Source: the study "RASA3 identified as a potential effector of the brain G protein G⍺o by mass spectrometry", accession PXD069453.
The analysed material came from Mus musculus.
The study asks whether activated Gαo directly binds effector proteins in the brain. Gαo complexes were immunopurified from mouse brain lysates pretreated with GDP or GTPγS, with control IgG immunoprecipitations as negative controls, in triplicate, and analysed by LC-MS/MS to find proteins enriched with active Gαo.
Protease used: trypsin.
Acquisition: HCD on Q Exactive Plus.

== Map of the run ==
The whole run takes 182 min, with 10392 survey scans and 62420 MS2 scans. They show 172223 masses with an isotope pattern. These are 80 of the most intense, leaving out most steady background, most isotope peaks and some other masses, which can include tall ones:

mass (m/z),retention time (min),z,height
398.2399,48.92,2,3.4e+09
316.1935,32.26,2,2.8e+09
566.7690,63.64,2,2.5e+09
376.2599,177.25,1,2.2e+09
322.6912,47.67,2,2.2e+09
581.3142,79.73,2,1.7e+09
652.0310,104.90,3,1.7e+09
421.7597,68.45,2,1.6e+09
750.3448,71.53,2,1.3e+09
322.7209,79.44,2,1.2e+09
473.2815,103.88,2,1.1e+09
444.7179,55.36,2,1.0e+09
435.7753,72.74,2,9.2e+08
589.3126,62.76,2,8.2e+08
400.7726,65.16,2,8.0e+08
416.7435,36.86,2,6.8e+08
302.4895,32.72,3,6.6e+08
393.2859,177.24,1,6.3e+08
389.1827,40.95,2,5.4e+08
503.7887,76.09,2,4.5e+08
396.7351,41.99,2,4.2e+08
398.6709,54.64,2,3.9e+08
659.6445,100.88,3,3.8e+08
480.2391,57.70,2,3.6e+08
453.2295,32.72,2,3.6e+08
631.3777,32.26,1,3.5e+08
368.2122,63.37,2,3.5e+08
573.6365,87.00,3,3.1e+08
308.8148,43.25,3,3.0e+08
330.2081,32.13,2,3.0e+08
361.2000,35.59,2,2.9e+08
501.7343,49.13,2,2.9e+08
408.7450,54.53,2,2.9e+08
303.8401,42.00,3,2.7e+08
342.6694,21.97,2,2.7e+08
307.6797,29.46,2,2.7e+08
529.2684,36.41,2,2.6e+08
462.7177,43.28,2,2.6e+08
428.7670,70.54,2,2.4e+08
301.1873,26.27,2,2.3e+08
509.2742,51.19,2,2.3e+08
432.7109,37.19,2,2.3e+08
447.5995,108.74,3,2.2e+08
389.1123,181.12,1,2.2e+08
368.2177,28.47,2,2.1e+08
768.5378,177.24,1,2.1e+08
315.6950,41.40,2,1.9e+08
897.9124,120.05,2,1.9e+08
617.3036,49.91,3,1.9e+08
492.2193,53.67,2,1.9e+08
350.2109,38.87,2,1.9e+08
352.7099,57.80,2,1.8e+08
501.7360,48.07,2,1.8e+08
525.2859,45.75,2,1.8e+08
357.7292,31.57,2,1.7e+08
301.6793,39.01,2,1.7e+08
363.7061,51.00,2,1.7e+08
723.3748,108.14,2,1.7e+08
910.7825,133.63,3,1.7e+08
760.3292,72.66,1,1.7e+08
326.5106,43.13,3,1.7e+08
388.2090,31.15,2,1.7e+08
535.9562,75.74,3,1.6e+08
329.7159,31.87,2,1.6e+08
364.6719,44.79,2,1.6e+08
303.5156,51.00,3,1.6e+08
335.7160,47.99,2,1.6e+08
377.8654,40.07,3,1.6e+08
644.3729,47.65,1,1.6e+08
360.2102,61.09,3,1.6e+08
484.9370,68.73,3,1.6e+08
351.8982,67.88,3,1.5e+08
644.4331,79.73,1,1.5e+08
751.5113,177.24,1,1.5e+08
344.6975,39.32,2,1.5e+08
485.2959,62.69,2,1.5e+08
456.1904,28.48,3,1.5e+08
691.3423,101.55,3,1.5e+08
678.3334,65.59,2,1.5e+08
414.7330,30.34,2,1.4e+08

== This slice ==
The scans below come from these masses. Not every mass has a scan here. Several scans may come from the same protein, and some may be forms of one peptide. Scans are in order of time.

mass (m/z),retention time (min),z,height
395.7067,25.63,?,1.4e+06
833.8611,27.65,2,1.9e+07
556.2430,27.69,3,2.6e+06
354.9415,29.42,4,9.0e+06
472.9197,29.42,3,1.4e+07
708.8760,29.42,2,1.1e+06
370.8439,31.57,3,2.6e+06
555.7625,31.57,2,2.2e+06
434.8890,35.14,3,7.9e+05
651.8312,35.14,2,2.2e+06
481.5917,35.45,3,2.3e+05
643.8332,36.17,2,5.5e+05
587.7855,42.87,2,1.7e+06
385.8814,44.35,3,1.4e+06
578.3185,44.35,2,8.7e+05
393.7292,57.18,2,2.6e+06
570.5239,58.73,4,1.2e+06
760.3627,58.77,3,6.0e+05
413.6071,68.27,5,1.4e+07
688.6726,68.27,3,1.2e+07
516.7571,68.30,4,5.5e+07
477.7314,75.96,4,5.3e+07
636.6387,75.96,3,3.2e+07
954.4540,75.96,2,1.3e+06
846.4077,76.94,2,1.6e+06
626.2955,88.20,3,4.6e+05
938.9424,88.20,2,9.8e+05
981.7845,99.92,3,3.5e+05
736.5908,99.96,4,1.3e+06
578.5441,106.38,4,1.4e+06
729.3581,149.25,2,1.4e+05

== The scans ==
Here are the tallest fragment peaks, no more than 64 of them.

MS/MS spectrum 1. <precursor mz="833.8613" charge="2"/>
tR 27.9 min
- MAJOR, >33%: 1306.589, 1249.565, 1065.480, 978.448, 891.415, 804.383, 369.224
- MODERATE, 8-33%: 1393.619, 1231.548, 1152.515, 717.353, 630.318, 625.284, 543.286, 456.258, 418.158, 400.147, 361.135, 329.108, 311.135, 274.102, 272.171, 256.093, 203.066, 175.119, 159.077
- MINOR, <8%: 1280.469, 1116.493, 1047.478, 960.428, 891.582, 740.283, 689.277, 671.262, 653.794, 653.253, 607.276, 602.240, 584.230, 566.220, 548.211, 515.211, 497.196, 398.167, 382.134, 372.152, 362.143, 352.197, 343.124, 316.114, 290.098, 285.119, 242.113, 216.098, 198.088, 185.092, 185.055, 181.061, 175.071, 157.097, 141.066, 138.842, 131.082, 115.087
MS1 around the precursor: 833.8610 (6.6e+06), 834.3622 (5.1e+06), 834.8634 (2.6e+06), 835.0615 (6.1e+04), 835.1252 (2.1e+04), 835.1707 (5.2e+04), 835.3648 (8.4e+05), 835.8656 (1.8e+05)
Suggested sequence: ASDSGPSSSSSSSSSPPR
Reliability: 99%
Matched peaks: a2 (131.082) | b2-H2O (141.066) | PS-CO internal (157.097) | b2 (159.077) | SS internal (175.071) | y1 (175.119) | SD-H2O internal (185.055) | PS internal (185.092) | SD internal (203.066) | SGP internal (242.113) | b3-H2O (256.093) | y2 (272.171) | b3 (274.102) | SDS internal (290.098) | b4-H2O (343.124) | y3-NH3 (352.197) | b4 (361.135) | y3 (369.224) | b5-H2O (400.147) | b5 (418.158) | y4 (456.258) | b6-H2O (497.196) | b6 (515.211) | y5 (543.286) | b7-H2O (584.230) | b7 (602.240) | y13^2 (625.284) | y6 (630.318) | y14^2 (653.794) | b8-H2O (671.262) | b8 (689.277) | y7 (717.353) | y8 (804.383) | y9 (891.415) | y10-H2O (960.428) | y10 (978.448) | y11-H2O (1047.478) | y11 (1065.480) | y12 (1152.515) | y13-H2O (1231.548) | y13 (1249.565) | b15-H2O (1280.469) | y14 (1306.589) | y15 (1393.619)

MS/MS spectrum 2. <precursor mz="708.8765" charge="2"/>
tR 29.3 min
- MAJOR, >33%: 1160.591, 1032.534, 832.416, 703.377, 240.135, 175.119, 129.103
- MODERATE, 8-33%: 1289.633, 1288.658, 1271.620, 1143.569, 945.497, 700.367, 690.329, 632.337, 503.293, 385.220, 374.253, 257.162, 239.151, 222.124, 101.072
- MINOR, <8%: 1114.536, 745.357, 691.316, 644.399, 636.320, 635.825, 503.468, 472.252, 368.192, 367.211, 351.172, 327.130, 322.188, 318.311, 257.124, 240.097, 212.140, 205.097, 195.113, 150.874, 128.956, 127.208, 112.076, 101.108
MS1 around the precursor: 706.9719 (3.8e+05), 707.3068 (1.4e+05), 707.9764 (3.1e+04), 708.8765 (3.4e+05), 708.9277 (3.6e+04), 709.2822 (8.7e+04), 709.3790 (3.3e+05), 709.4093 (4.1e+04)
Suggested sequence: KQQSLEAEEAKR
Reliability: 99%
Matched peaks: imm(Q) (101.072) | a1 (101.108) | y1 (175.119) | b2-H2O (239.151) | b2-NH3 (240.135) | QQ internal (257.124) | b2 (257.162) | b3-H2O (367.211) | b3-NH3 (368.192) | y3 (374.253) | b3 (385.220) | b4 (472.252) | y4 (503.293) | y5 (632.337) | y11-H2O^2 (635.825) | y11-NH3^2 (636.320) | parent-NH3^2 (700.367) | y6 (703.377) | y7 (832.416) | y8 (945.497) | y9 (1032.534) | b10 (1114.536) | y10-NH3 (1143.569) | y10 (1160.591) | y11-NH3 (1271.620) | y11 (1288.658)

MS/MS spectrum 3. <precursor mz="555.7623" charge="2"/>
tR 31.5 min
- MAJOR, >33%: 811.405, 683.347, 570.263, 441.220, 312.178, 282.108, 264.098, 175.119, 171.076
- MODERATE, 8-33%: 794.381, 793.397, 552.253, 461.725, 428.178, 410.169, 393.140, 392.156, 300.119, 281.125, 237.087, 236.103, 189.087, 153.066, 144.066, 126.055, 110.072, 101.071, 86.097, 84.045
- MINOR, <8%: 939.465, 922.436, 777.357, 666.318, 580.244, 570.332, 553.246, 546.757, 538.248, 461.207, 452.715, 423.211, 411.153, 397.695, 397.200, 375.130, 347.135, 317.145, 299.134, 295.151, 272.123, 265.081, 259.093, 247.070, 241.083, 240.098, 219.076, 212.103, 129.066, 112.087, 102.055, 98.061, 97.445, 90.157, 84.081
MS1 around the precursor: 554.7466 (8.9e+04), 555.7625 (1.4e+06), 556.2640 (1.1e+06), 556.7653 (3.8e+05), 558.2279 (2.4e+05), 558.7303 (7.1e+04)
Suggested sequence: (ac)-EQQIEEHR
Reliability: 90%
Matched peaks: imm(E-H2O) (84.045) | imm(L/I) (86.097) | imm(Q) (101.071) | imm(E) (102.055) | imm(H) (110.072) | imm(R-NH3) (112.087) | a1 (144.066) | y1 (175.119) | EE-H2O internal (241.083) | EE internal (259.093) | a2 (272.123) | b2-H2O (282.108) | y2-NH3 (295.151) | b2 (300.119) | y2 (312.178) | y6-H2O^2 (397.200) | y6-NH3^2 (397.695) | b3-H2O (410.169) | b3-NH3 (411.153) | y3-H2O (423.211) | b3 (428.178) | y3 (441.220) | y7-NH3^2 (461.725) | parent-H2O^2 (546.757) | y4-H2O (552.253) | y4 (570.263) | y5-NH3 (666.318) | y5 (683.347) | y6-H2O (793.397) | y6-NH3 (794.381) | y6 (811.405) | y7-NH3 (922.436) | y7 (939.465)

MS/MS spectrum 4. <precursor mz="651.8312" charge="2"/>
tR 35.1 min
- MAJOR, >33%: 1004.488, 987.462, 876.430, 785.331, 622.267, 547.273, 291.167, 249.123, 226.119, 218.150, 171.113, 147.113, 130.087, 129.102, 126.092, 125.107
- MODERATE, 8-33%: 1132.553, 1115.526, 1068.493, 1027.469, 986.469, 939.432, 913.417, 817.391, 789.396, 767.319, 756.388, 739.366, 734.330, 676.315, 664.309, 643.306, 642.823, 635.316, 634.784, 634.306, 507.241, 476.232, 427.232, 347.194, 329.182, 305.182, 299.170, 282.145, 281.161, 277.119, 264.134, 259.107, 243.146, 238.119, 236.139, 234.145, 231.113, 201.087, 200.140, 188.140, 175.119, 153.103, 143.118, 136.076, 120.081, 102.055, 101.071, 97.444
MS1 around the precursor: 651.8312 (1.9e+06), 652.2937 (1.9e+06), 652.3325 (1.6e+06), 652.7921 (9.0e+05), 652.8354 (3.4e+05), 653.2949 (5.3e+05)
Suggested sequence: (ac)-KQQSLEAEEAK
Reliability: 90%
Matched peaks: imm(Q) (101.071) | imm(E) (102.055) | y1-H2O (129.102) | y1-NH3 (130.087) | a1 (143.118) | y1 (147.113) | b1 (171.113) | y2-H2O (200.140) | EA internal (201.087) | y2 (218.150) | b2-H2O (281.161) | b2-NH3 (282.145) | b2 (299.170) | y3-H2O (329.182) | y3 (347.194) | b3 (427.232) | y4 (476.232) | y5 (547.273) | parent-H2O^2 (642.823) | y6 (676.315) | b6-NH3 (739.366) | b6 (756.388) | y7 (789.396) | y8 (876.430) | b8-NH3 (939.432) | y9-H2O (986.469) | y9-NH3 (987.462) | y9 (1004.488) | b9-NH3 (1068.493) | y10-NH3 (1115.526) | y10 (1132.553)

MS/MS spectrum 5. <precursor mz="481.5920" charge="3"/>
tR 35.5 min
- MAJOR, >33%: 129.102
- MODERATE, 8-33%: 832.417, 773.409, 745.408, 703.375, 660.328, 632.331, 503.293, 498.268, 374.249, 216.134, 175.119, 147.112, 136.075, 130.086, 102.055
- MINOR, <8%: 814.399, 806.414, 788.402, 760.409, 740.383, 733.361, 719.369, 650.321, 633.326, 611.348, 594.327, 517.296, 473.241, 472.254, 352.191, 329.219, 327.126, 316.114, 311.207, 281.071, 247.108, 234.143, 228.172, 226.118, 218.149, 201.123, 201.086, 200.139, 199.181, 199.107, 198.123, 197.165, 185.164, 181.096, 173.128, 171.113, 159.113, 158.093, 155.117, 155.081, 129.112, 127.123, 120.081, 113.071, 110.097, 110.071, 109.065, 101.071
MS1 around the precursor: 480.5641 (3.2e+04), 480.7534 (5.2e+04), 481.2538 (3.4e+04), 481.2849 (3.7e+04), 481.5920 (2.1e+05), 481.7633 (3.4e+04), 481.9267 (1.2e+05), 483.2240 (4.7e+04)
Suggested sequence: (+26)-KQQSLEAEEAKR
Reliability: 50%
Matched peaks: imm(Q) (101.071) | imm(E) (102.055) | a1 (127.123) | imm(R) (129.112) | b1 (155.117) | y1-NH3 (158.093) | y1 (175.119) | y6^2 (352.191) | y3 (374.249) | b4 (498.268) | y4 (503.293) | b5-NH3 (594.327) | b5 (611.348) | y5 (632.331) | y6 (703.375) | b6 (740.383) | y7-H2O (814.399) | y7 (832.417)

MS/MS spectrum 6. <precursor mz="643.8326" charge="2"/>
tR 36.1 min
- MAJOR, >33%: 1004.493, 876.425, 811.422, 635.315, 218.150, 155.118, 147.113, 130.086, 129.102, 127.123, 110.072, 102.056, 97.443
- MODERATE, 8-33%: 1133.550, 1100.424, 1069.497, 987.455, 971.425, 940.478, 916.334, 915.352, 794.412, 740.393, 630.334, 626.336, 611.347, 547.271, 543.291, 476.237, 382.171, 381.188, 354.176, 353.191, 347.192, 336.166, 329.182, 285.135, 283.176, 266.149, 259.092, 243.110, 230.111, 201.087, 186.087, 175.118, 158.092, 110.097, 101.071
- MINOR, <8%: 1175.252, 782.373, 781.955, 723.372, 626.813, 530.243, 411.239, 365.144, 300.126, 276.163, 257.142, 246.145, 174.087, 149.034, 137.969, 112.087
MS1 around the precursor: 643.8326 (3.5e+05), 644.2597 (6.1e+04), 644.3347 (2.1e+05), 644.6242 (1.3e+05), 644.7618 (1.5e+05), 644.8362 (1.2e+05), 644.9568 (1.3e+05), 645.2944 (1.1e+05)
Compared with scan 4, the neutral mass is about 16.00 Da lighter. Shared peaks include that scan's y1, y2, y3, y4, y5, y8 and y9. Shifted by that mass: that scan's b1 to 155.118, b2 to 283.176, b3 to 411.239, b6 to 740.393.
Suggested sequence: (+26)-KQQSLEAEEAK
Reliability: 75%
Matched peaks: imm(Q) (101.071) | imm(E) (102.056) | a1 (127.123) | y1-H2O (129.102) | y1-NH3 (130.086) | y1 (147.113) | b1 (155.118) | EA internal (201.087) | y2 (218.150) | EE internal (259.092) | b2-NH3 (266.149) | b2 (283.176) | y3-H2O (329.182) | y3 (347.192) | b3 (411.239) | y4 (476.237) | y5-NH3 (530.243) | y5 (547.271) | b5 (611.347) | parent-NH3^2 (635.315) | b6-NH3 (723.372) | b6 (740.393) | b7-NH3 (794.412) | b7 (811.422) | y8 (876.425) | b8 (940.478) | y9-NH3 (987.455) | y9 (1004.493) | b9 (1069.497)

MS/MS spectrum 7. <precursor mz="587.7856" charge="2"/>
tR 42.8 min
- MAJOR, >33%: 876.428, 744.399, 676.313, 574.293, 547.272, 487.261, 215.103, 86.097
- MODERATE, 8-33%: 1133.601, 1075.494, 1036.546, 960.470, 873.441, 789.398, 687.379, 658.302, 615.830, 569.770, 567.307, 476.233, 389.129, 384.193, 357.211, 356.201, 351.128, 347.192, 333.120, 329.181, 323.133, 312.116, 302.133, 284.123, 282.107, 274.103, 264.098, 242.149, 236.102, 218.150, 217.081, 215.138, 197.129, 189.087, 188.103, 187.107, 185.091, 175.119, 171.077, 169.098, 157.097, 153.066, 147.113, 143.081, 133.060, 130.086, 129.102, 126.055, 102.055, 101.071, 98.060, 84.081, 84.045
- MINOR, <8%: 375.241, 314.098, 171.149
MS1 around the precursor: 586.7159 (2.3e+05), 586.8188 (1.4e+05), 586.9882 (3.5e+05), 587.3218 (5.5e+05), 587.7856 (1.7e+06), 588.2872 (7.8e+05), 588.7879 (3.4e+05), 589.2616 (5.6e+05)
Relative to scan 4, this peptide measures about 128.09 Da lighter. The peaks in common include scan 4's y1, y2, y3, y4, y5, y6, y7 and y8. Moved by the same mass: that scan's b2 to 171.077 (b1 here).
Suggested sequence: (ac)-QQSLEAEEAK
Reliability: 90%
Matched peaks: imm(E-H2O) (84.045) | imm(K-NH3) (84.081) | imm(L/I) (86.097) | imm(Q) (101.071) | imm(E) (102.055) | y1-H2O (129.102) | y1-NH3 (130.086) | a1 (143.081) | y1 (147.113) | b1 (171.077) | y2 (218.150) | b2-NH3 (282.107) | y3-H2O (329.181) | y3 (347.192) | y4 (476.233) | y5 (547.272) | y6-H2O (658.302) | y6 (676.313) | y7 (789.398) | y8 (876.428)

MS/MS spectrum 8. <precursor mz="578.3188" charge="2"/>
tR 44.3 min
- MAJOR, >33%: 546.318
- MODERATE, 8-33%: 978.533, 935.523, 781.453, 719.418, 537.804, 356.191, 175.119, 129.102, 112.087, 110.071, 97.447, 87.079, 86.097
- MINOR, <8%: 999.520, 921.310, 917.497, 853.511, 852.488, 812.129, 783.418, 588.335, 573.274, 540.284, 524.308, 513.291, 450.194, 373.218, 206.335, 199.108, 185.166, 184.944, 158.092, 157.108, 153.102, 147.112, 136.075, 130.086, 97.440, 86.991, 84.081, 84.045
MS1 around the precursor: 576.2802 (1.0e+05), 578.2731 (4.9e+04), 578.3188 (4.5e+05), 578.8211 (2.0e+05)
Suggested sequence: RM(ox)APTPIPTR
Reliability: 99%
Matched peaks: imm(L/I) (86.097) | imm(R-NH3) (112.087) | y1-H2O (157.108) | y1-NH3 (158.092) | y1 (175.119) | y3-NH3 (356.191) | y3 (373.218) | parent-CH4SO^2 (546.318) | b5 (573.274) | b7-CH4SO (719.418) | y7 (781.453) | b7 (783.418) | y8 (852.488) | y9-CH4SO (935.523) | y9 (999.520)

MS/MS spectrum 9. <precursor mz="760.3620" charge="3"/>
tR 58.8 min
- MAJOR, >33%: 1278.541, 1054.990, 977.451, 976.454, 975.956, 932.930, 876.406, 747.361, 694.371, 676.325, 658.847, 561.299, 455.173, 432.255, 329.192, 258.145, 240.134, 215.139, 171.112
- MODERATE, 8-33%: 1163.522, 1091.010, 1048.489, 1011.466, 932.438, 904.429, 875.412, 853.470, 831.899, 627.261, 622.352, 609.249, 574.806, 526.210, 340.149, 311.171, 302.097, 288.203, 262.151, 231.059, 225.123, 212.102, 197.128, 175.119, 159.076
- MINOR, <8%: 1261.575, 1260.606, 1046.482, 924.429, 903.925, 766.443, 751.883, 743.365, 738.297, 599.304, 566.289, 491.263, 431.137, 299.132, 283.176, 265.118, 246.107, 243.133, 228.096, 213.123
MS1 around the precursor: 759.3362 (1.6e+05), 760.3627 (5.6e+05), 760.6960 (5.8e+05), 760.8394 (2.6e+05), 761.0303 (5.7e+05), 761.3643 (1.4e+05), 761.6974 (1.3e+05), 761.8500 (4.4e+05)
Suggested sequence: VASASGGSC(cam)DAPAPAPFNHRPGR
Reliability: 99%
Matched peaks: b2 (171.112) | y1 (175.119) | SAS-H2O internal (228.096) | b3-H2O (240.134) | SAS internal (246.107) | b3 (258.145) | b4-H2O (311.171) | y3 (329.192) | y10-NH3^2 (566.289) | y10^2 (574.806) | y5 (622.352) | y12^2 (658.847) | y13^2 (694.371) | y14-NH3^2 (743.365) | y14^2 (751.883) | y15^2 (831.899) | y16^2 (875.412) | y17^2 (903.925) | y18^2 (932.438) | b20^2 (975.956) | b20^2 iso1 (976.454) | y20^2 (1011.466) | y21-NH3^2 (1046.482) | y21^2 (1054.990)

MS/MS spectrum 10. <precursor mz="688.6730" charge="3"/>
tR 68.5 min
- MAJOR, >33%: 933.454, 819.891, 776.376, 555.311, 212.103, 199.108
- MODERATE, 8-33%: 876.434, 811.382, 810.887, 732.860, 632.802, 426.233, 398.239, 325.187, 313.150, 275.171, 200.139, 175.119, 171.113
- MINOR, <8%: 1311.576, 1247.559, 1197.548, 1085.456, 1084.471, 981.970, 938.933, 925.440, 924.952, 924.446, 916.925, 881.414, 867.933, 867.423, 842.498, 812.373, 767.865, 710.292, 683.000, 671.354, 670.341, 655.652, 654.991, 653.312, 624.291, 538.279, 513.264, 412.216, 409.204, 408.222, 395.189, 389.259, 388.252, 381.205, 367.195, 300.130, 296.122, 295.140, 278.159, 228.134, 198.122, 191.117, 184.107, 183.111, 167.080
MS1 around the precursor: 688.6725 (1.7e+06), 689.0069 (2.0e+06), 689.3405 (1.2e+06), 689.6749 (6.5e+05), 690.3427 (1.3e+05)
Suggested sequence: TPNLSSSLPC(cam)SHLDSHRR
Reliability: 99%
Matched peaks: a2 (171.113) | y1 (175.119) | PN-CO internal (184.107) | b2 (199.108) | NL-CO internal (200.139) | PN internal (212.103) | NL internal (228.134) | y4^2 (278.159) | b3-H2O (295.140) | b3-NH3 (296.122) | b3 (313.150) | PNL internal (325.187) | a4 (398.239) | b4-H2O (408.222) | b4-NH3 (409.204) | PNLS internal (412.216) | b4 (426.233) | b5 (513.264) | y4-NH3 (538.279) | y4 (555.311) | y10-NH3^2 (624.291) | y10^2 (632.802) | y5-NH3 (653.312) | y17^3 (654.991) | y5 (670.341) | parent-NH3^3 (683.000) | PC(cam)SHLD internal (710.292) | y12^2 (732.860) | y13-NH3^2 (767.865) | y13^2 (776.376) | y14-H2O^2 (810.887) | y14-NH3^2 (811.382) | y14^2 (819.891) | y15-H2O^2 (867.423) | y15-H2O^2 iso1 (867.933) | y15^2 (876.434) | y16-H2O^2 (924.446) | y16^2 (933.454) | y10-NH3 (1247.559)

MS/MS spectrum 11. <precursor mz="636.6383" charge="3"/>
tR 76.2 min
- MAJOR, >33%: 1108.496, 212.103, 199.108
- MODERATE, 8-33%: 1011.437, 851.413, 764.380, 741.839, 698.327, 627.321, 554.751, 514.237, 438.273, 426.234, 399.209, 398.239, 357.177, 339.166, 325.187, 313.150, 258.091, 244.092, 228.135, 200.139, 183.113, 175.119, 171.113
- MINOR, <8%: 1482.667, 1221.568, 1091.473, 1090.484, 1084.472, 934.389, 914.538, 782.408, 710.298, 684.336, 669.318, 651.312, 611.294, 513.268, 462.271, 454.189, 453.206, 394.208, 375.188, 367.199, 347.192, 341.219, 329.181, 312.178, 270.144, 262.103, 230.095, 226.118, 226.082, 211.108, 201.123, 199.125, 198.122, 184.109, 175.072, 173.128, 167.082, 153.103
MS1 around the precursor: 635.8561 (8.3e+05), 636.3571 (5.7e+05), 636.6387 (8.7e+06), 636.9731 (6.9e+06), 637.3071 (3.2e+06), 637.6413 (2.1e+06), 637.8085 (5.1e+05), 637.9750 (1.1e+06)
Compared with scan 10, this peptide measures about 156.10 Da lighter. Shared peaks include scan 10's b2, b3, b4, b5 and y1. Shifted by that mass, divided by the ion's charge: that scan's y4 to 399.209 (y3 here), y5 to 514.237 (y4 here), y10^2 to 554.751 (y9^2 here), y13^2 to 698.327 (y12^2 here), y14^2 to 741.839 (y13^2 here).
Suggested sequence: TPNLSSSLPC(cam)SHLDSHR
Reliability: 99%
Matched peaks: a2 (171.113) | LS-CO internal (173.128) | SS internal (175.072) | y1 (175.119) | LS-H2O internal (183.113) | PN-CO internal (184.109) | b2 (199.108) | NL-CO internal (200.139) | LS internal (201.123) | PN internal (212.103) | NL internal (228.135) | PC(cam)-CO internal (230.095) | SSS-H2O internal (244.092) | PC(cam) internal (258.091) | SSS internal (262.103) | y2 (312.178) | b3 (313.150) | PNL internal (325.187) | LSSS internal (375.188) | a4 (398.239) | y3 (399.209) | b4 (426.234) | SHLD internal (453.206) | b5 (513.268) | y4 (514.237) | y9^2 (554.751) | y10^2 (611.294) | y5 (627.321) | b7-H2O (669.318) | y12^2 (698.327) | y13^2 (741.839) | y6 (764.380) | b8-H2O (782.408) | y7 (851.413) | y8 (1011.437) | y9-H2O (1090.484) | y9-NH3 (1091.473) | y9 (1108.496) | y10 (1221.568) | y13 (1482.667)

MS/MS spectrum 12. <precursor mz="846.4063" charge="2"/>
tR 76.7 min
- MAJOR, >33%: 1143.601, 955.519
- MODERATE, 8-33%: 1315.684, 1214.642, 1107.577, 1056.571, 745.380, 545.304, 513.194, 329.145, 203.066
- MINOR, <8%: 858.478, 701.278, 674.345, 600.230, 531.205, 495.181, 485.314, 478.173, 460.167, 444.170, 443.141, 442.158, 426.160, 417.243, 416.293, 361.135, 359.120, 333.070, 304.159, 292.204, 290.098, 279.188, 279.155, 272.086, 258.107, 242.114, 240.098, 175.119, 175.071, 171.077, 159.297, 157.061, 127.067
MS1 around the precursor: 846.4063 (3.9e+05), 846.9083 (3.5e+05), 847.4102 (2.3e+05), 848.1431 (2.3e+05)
Suggested sequence: SDSSTASTPIAEQIER
Reliability: 99%
Matched peaks: a2 (175.071) | y1 (175.119) | b2 (203.066) | EQ-H2O internal (240.098) | EQ internal (258.107) | b3-H2O (272.086) | b3 (290.098) | y2 (304.159) | AEQ internal (329.145) | b4-H2O (359.120) | y3 (417.243) | b5-H2O (460.167) | b5 (478.173) | b6-H2O (531.205) | y4 (545.304) | y5 (674.345) | y6 (745.380) | y7 (858.478) | y8 (955.519) | y9 (1056.571) | y10 (1143.601) | y11 (1214.642) | y12 (1315.684)

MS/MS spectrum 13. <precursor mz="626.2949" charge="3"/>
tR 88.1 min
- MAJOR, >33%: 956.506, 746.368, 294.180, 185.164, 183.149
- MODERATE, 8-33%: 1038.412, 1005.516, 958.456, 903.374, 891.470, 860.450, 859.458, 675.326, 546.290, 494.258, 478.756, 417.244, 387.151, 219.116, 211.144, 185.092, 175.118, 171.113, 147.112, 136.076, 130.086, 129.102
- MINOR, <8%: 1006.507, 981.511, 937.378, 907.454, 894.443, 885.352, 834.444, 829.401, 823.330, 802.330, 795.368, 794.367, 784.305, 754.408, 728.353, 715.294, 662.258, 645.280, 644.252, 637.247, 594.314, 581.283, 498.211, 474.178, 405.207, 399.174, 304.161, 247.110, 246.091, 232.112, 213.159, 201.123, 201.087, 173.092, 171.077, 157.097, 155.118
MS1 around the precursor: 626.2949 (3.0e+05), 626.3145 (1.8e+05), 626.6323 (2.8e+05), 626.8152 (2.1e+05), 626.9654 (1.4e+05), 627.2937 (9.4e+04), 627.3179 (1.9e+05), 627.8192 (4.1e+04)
Relative to scan 12, this peptide measures about 185.06 Da heavier. Shared peaks include scan 12's y1, y2 and y3.
Suggested sequence: SPSDSSTASTPIAEQ(deam)IER
Reliability: 99%
Matched peaks: a2 (157.097) | TA internal (173.092) | y1 (175.118) | PI-CO internal (183.149) | b2 (185.092) | AE internal (201.087) | PI internal (211.144) | y2 (304.161) | b4 (387.151) | y3 (417.244) | b5 (474.178) | y8^2 (478.756) | y4 (546.290) | b7-H2O (644.252) | b7 (662.258) | y5 (675.326) | b8-H2O (715.294) | y6-H2O (728.353) | y6 (746.368) | b9-H2O (802.330) | y7 (859.458) | b10-H2O (903.374) | y8 (956.506)

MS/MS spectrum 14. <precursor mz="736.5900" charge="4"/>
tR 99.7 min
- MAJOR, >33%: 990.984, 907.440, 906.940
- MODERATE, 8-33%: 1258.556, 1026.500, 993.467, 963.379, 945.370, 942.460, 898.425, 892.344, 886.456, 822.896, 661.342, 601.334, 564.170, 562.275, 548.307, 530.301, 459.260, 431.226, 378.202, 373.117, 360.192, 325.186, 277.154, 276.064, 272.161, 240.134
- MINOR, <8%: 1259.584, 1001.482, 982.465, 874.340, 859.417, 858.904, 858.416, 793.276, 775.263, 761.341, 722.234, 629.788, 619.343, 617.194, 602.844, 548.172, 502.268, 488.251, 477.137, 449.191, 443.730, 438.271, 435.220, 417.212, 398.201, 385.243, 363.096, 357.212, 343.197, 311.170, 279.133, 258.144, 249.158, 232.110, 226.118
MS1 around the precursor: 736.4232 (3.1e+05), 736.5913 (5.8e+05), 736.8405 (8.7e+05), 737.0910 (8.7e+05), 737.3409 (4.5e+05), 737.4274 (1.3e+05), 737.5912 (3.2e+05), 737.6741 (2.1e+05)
Compared with scan 9, the neutral mass is about 664.27 Da heavier. The peaks in common include scan 9's b3. Shifted by that mass, divided by the ion's charge: that scan's y3 to 993.467 (y8 here), y10^2 to 906.940 (y15^2 here), y12^2 to 990.984 (y17^2 here), y13^2 to 1026.500 (y18^2 here).
Suggested sequence: VASASGGSC(cam)DAPAPAPFNHRPGRPYC(cam)PF
Reliability: 90%
Matched peaks: b3-H2O (240.134) | b3 (258.144) | b4-H2O (311.170) | SC(cam)D internal (363.096) | b5-H2O (398.201) | y13^2 (822.896) | y14^2 (858.416) | b10-H2O (874.340) | b10 (892.344) | y15-NH3^2 (898.425) | y15^2 (906.940) | y15^2 iso1 (907.440) | y16^2 (942.460) | b11-H2O (945.370) | b11 (963.379) | y17-NH3^2 (982.465) | y17^2 (990.984) | y8 (993.467) | y18^2 (1026.500)

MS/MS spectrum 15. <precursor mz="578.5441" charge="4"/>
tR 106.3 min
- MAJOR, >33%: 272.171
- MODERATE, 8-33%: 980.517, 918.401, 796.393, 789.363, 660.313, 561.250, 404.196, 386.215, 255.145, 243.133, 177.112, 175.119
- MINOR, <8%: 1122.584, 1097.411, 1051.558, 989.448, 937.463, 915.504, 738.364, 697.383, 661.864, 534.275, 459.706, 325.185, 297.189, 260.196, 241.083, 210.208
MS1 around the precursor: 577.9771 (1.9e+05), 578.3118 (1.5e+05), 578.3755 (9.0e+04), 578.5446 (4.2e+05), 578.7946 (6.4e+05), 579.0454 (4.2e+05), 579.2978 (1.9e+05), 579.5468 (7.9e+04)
Suggested sequence: KSESEVEEAAAIIAQ(deam)RPDNPR
Reliability: 45%
Lower-ranked matches: KSESEVEEAAAIIAQRPDN(deam)PR (prob. 40%)
Matched peaks for the leading candidate: y1 (175.119) | y2-NH3 (255.145) | y2 (272.171) | y3 (386.215) | b8^2 (459.706) | y9^2 (534.275) | b5 (561.250) | b6 (660.313) | y12^2 (661.864) | y13^2 (697.383) | b7 (789.363) | b8 (918.401) | y8-NH3 (937.463) | b9 (989.448)

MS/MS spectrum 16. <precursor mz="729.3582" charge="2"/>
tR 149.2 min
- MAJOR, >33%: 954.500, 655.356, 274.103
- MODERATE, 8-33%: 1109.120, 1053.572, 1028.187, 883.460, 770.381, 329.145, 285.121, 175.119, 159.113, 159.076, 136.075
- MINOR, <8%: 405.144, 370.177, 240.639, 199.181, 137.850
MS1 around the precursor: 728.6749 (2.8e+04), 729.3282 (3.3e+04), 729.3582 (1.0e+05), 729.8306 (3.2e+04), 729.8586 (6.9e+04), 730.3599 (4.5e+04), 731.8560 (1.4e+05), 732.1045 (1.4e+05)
Suggested sequence: SADMVALDGFLYR
Reliability: 99%
Matched peaks: imm(Y) (136.075) | b2 (159.076) | y1 (175.119) | b3 (274.103) | b4 (405.144) | y5 (655.356) | y6 (770.381) | y7 (883.460) | y8 (954.500) | y9 (1053.572)

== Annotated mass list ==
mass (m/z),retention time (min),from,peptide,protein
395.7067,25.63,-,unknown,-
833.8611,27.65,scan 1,ASDSGPSSSSSSSSSPPR,Dbn1
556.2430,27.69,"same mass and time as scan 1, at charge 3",ASDSGPSSSSSSSSSPPR,Dbn1
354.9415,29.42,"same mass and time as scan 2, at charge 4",KQQSLEAEEAKR,Dbn1
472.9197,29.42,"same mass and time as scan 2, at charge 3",KQQSLEAEEAKR,Dbn1
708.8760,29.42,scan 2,KQQSLEAEEAKR,Dbn1
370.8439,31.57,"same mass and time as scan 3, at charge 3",(ac)-EQQIEEHR,Dbn1
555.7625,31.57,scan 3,(ac)-EQQIEEHR,Dbn1
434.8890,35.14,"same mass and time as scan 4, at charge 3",(ac)-KQQSLEAEEAK,Dbn1
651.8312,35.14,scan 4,(ac)-KQQSLEAEEAK,Dbn1
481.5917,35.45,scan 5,(+26)-KQQSLEAEEAKR (only a guess),"Dbn1, if the peptide is right"
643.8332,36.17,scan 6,(+26)-KQQSLEAEEAK (uncertain),"Dbn1, if the peptide is right"
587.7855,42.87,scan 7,(ac)-QQSLEAEEAK,Dbn1
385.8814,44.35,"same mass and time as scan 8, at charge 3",RM(ox)APTPIPTR,Dbn1
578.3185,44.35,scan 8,RM(ox)APTPIPTR,Dbn1
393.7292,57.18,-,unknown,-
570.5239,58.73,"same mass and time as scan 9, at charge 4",VASASGGSC(cam)DAPAPAPFNHRPGR,Dbn1
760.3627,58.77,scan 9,VASASGGSC(cam)DAPAPAPFNHRPGR,Dbn1
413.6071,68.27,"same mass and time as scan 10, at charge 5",TPNLSSSLPC(cam)SHLDSHRR,Dbn1
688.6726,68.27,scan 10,TPNLSSSLPC(cam)SHLDSHRR,Dbn1
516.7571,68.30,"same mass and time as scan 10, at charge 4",TPNLSSSLPC(cam)SHLDSHRR,Dbn1
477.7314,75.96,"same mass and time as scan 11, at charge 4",TPNLSSSLPC(cam)SHLDSHR,Dbn1
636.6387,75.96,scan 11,TPNLSSSLPC(cam)SHLDSHR,Dbn1
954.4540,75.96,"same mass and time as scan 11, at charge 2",TPNLSSSLPC(cam)SHLDSHR,Dbn1
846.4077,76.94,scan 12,SDSSTASTPIAEQIER,Dbn1
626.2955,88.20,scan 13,SPSDSSTASTPIAEQ(deam)IER,Dbn1
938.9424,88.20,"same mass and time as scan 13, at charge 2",SPSDSSTASTPIAEQ(deam)IER,Dbn1
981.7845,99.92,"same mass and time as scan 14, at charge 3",VASASGGSC(cam)DAPAPAPFNHRPGRPYC(cam)PF,Dbn1
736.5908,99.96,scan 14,VASASGGSC(cam)DAPAPAPFNHRPGRPYC(cam)PF,Dbn1
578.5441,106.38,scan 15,KSESEVEEAAAIIAQ(deam)RPDNPR (site uncertain),Dbn1
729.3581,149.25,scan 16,SADMVALDGFLYR,Kbtbd11

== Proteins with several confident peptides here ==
- Scans 1, 2, 3, 4, 7, 8, 9, 10, 11, 12, 13, 14 and 15: 13 peptides of Drebrin (Dbn1, Q9QXS6). These scans cover residues 229-236, 238-249, 271-291, 300-327, 330-347 and 358-402 of its 706 residues. Scans 5 and 6 may belong here too.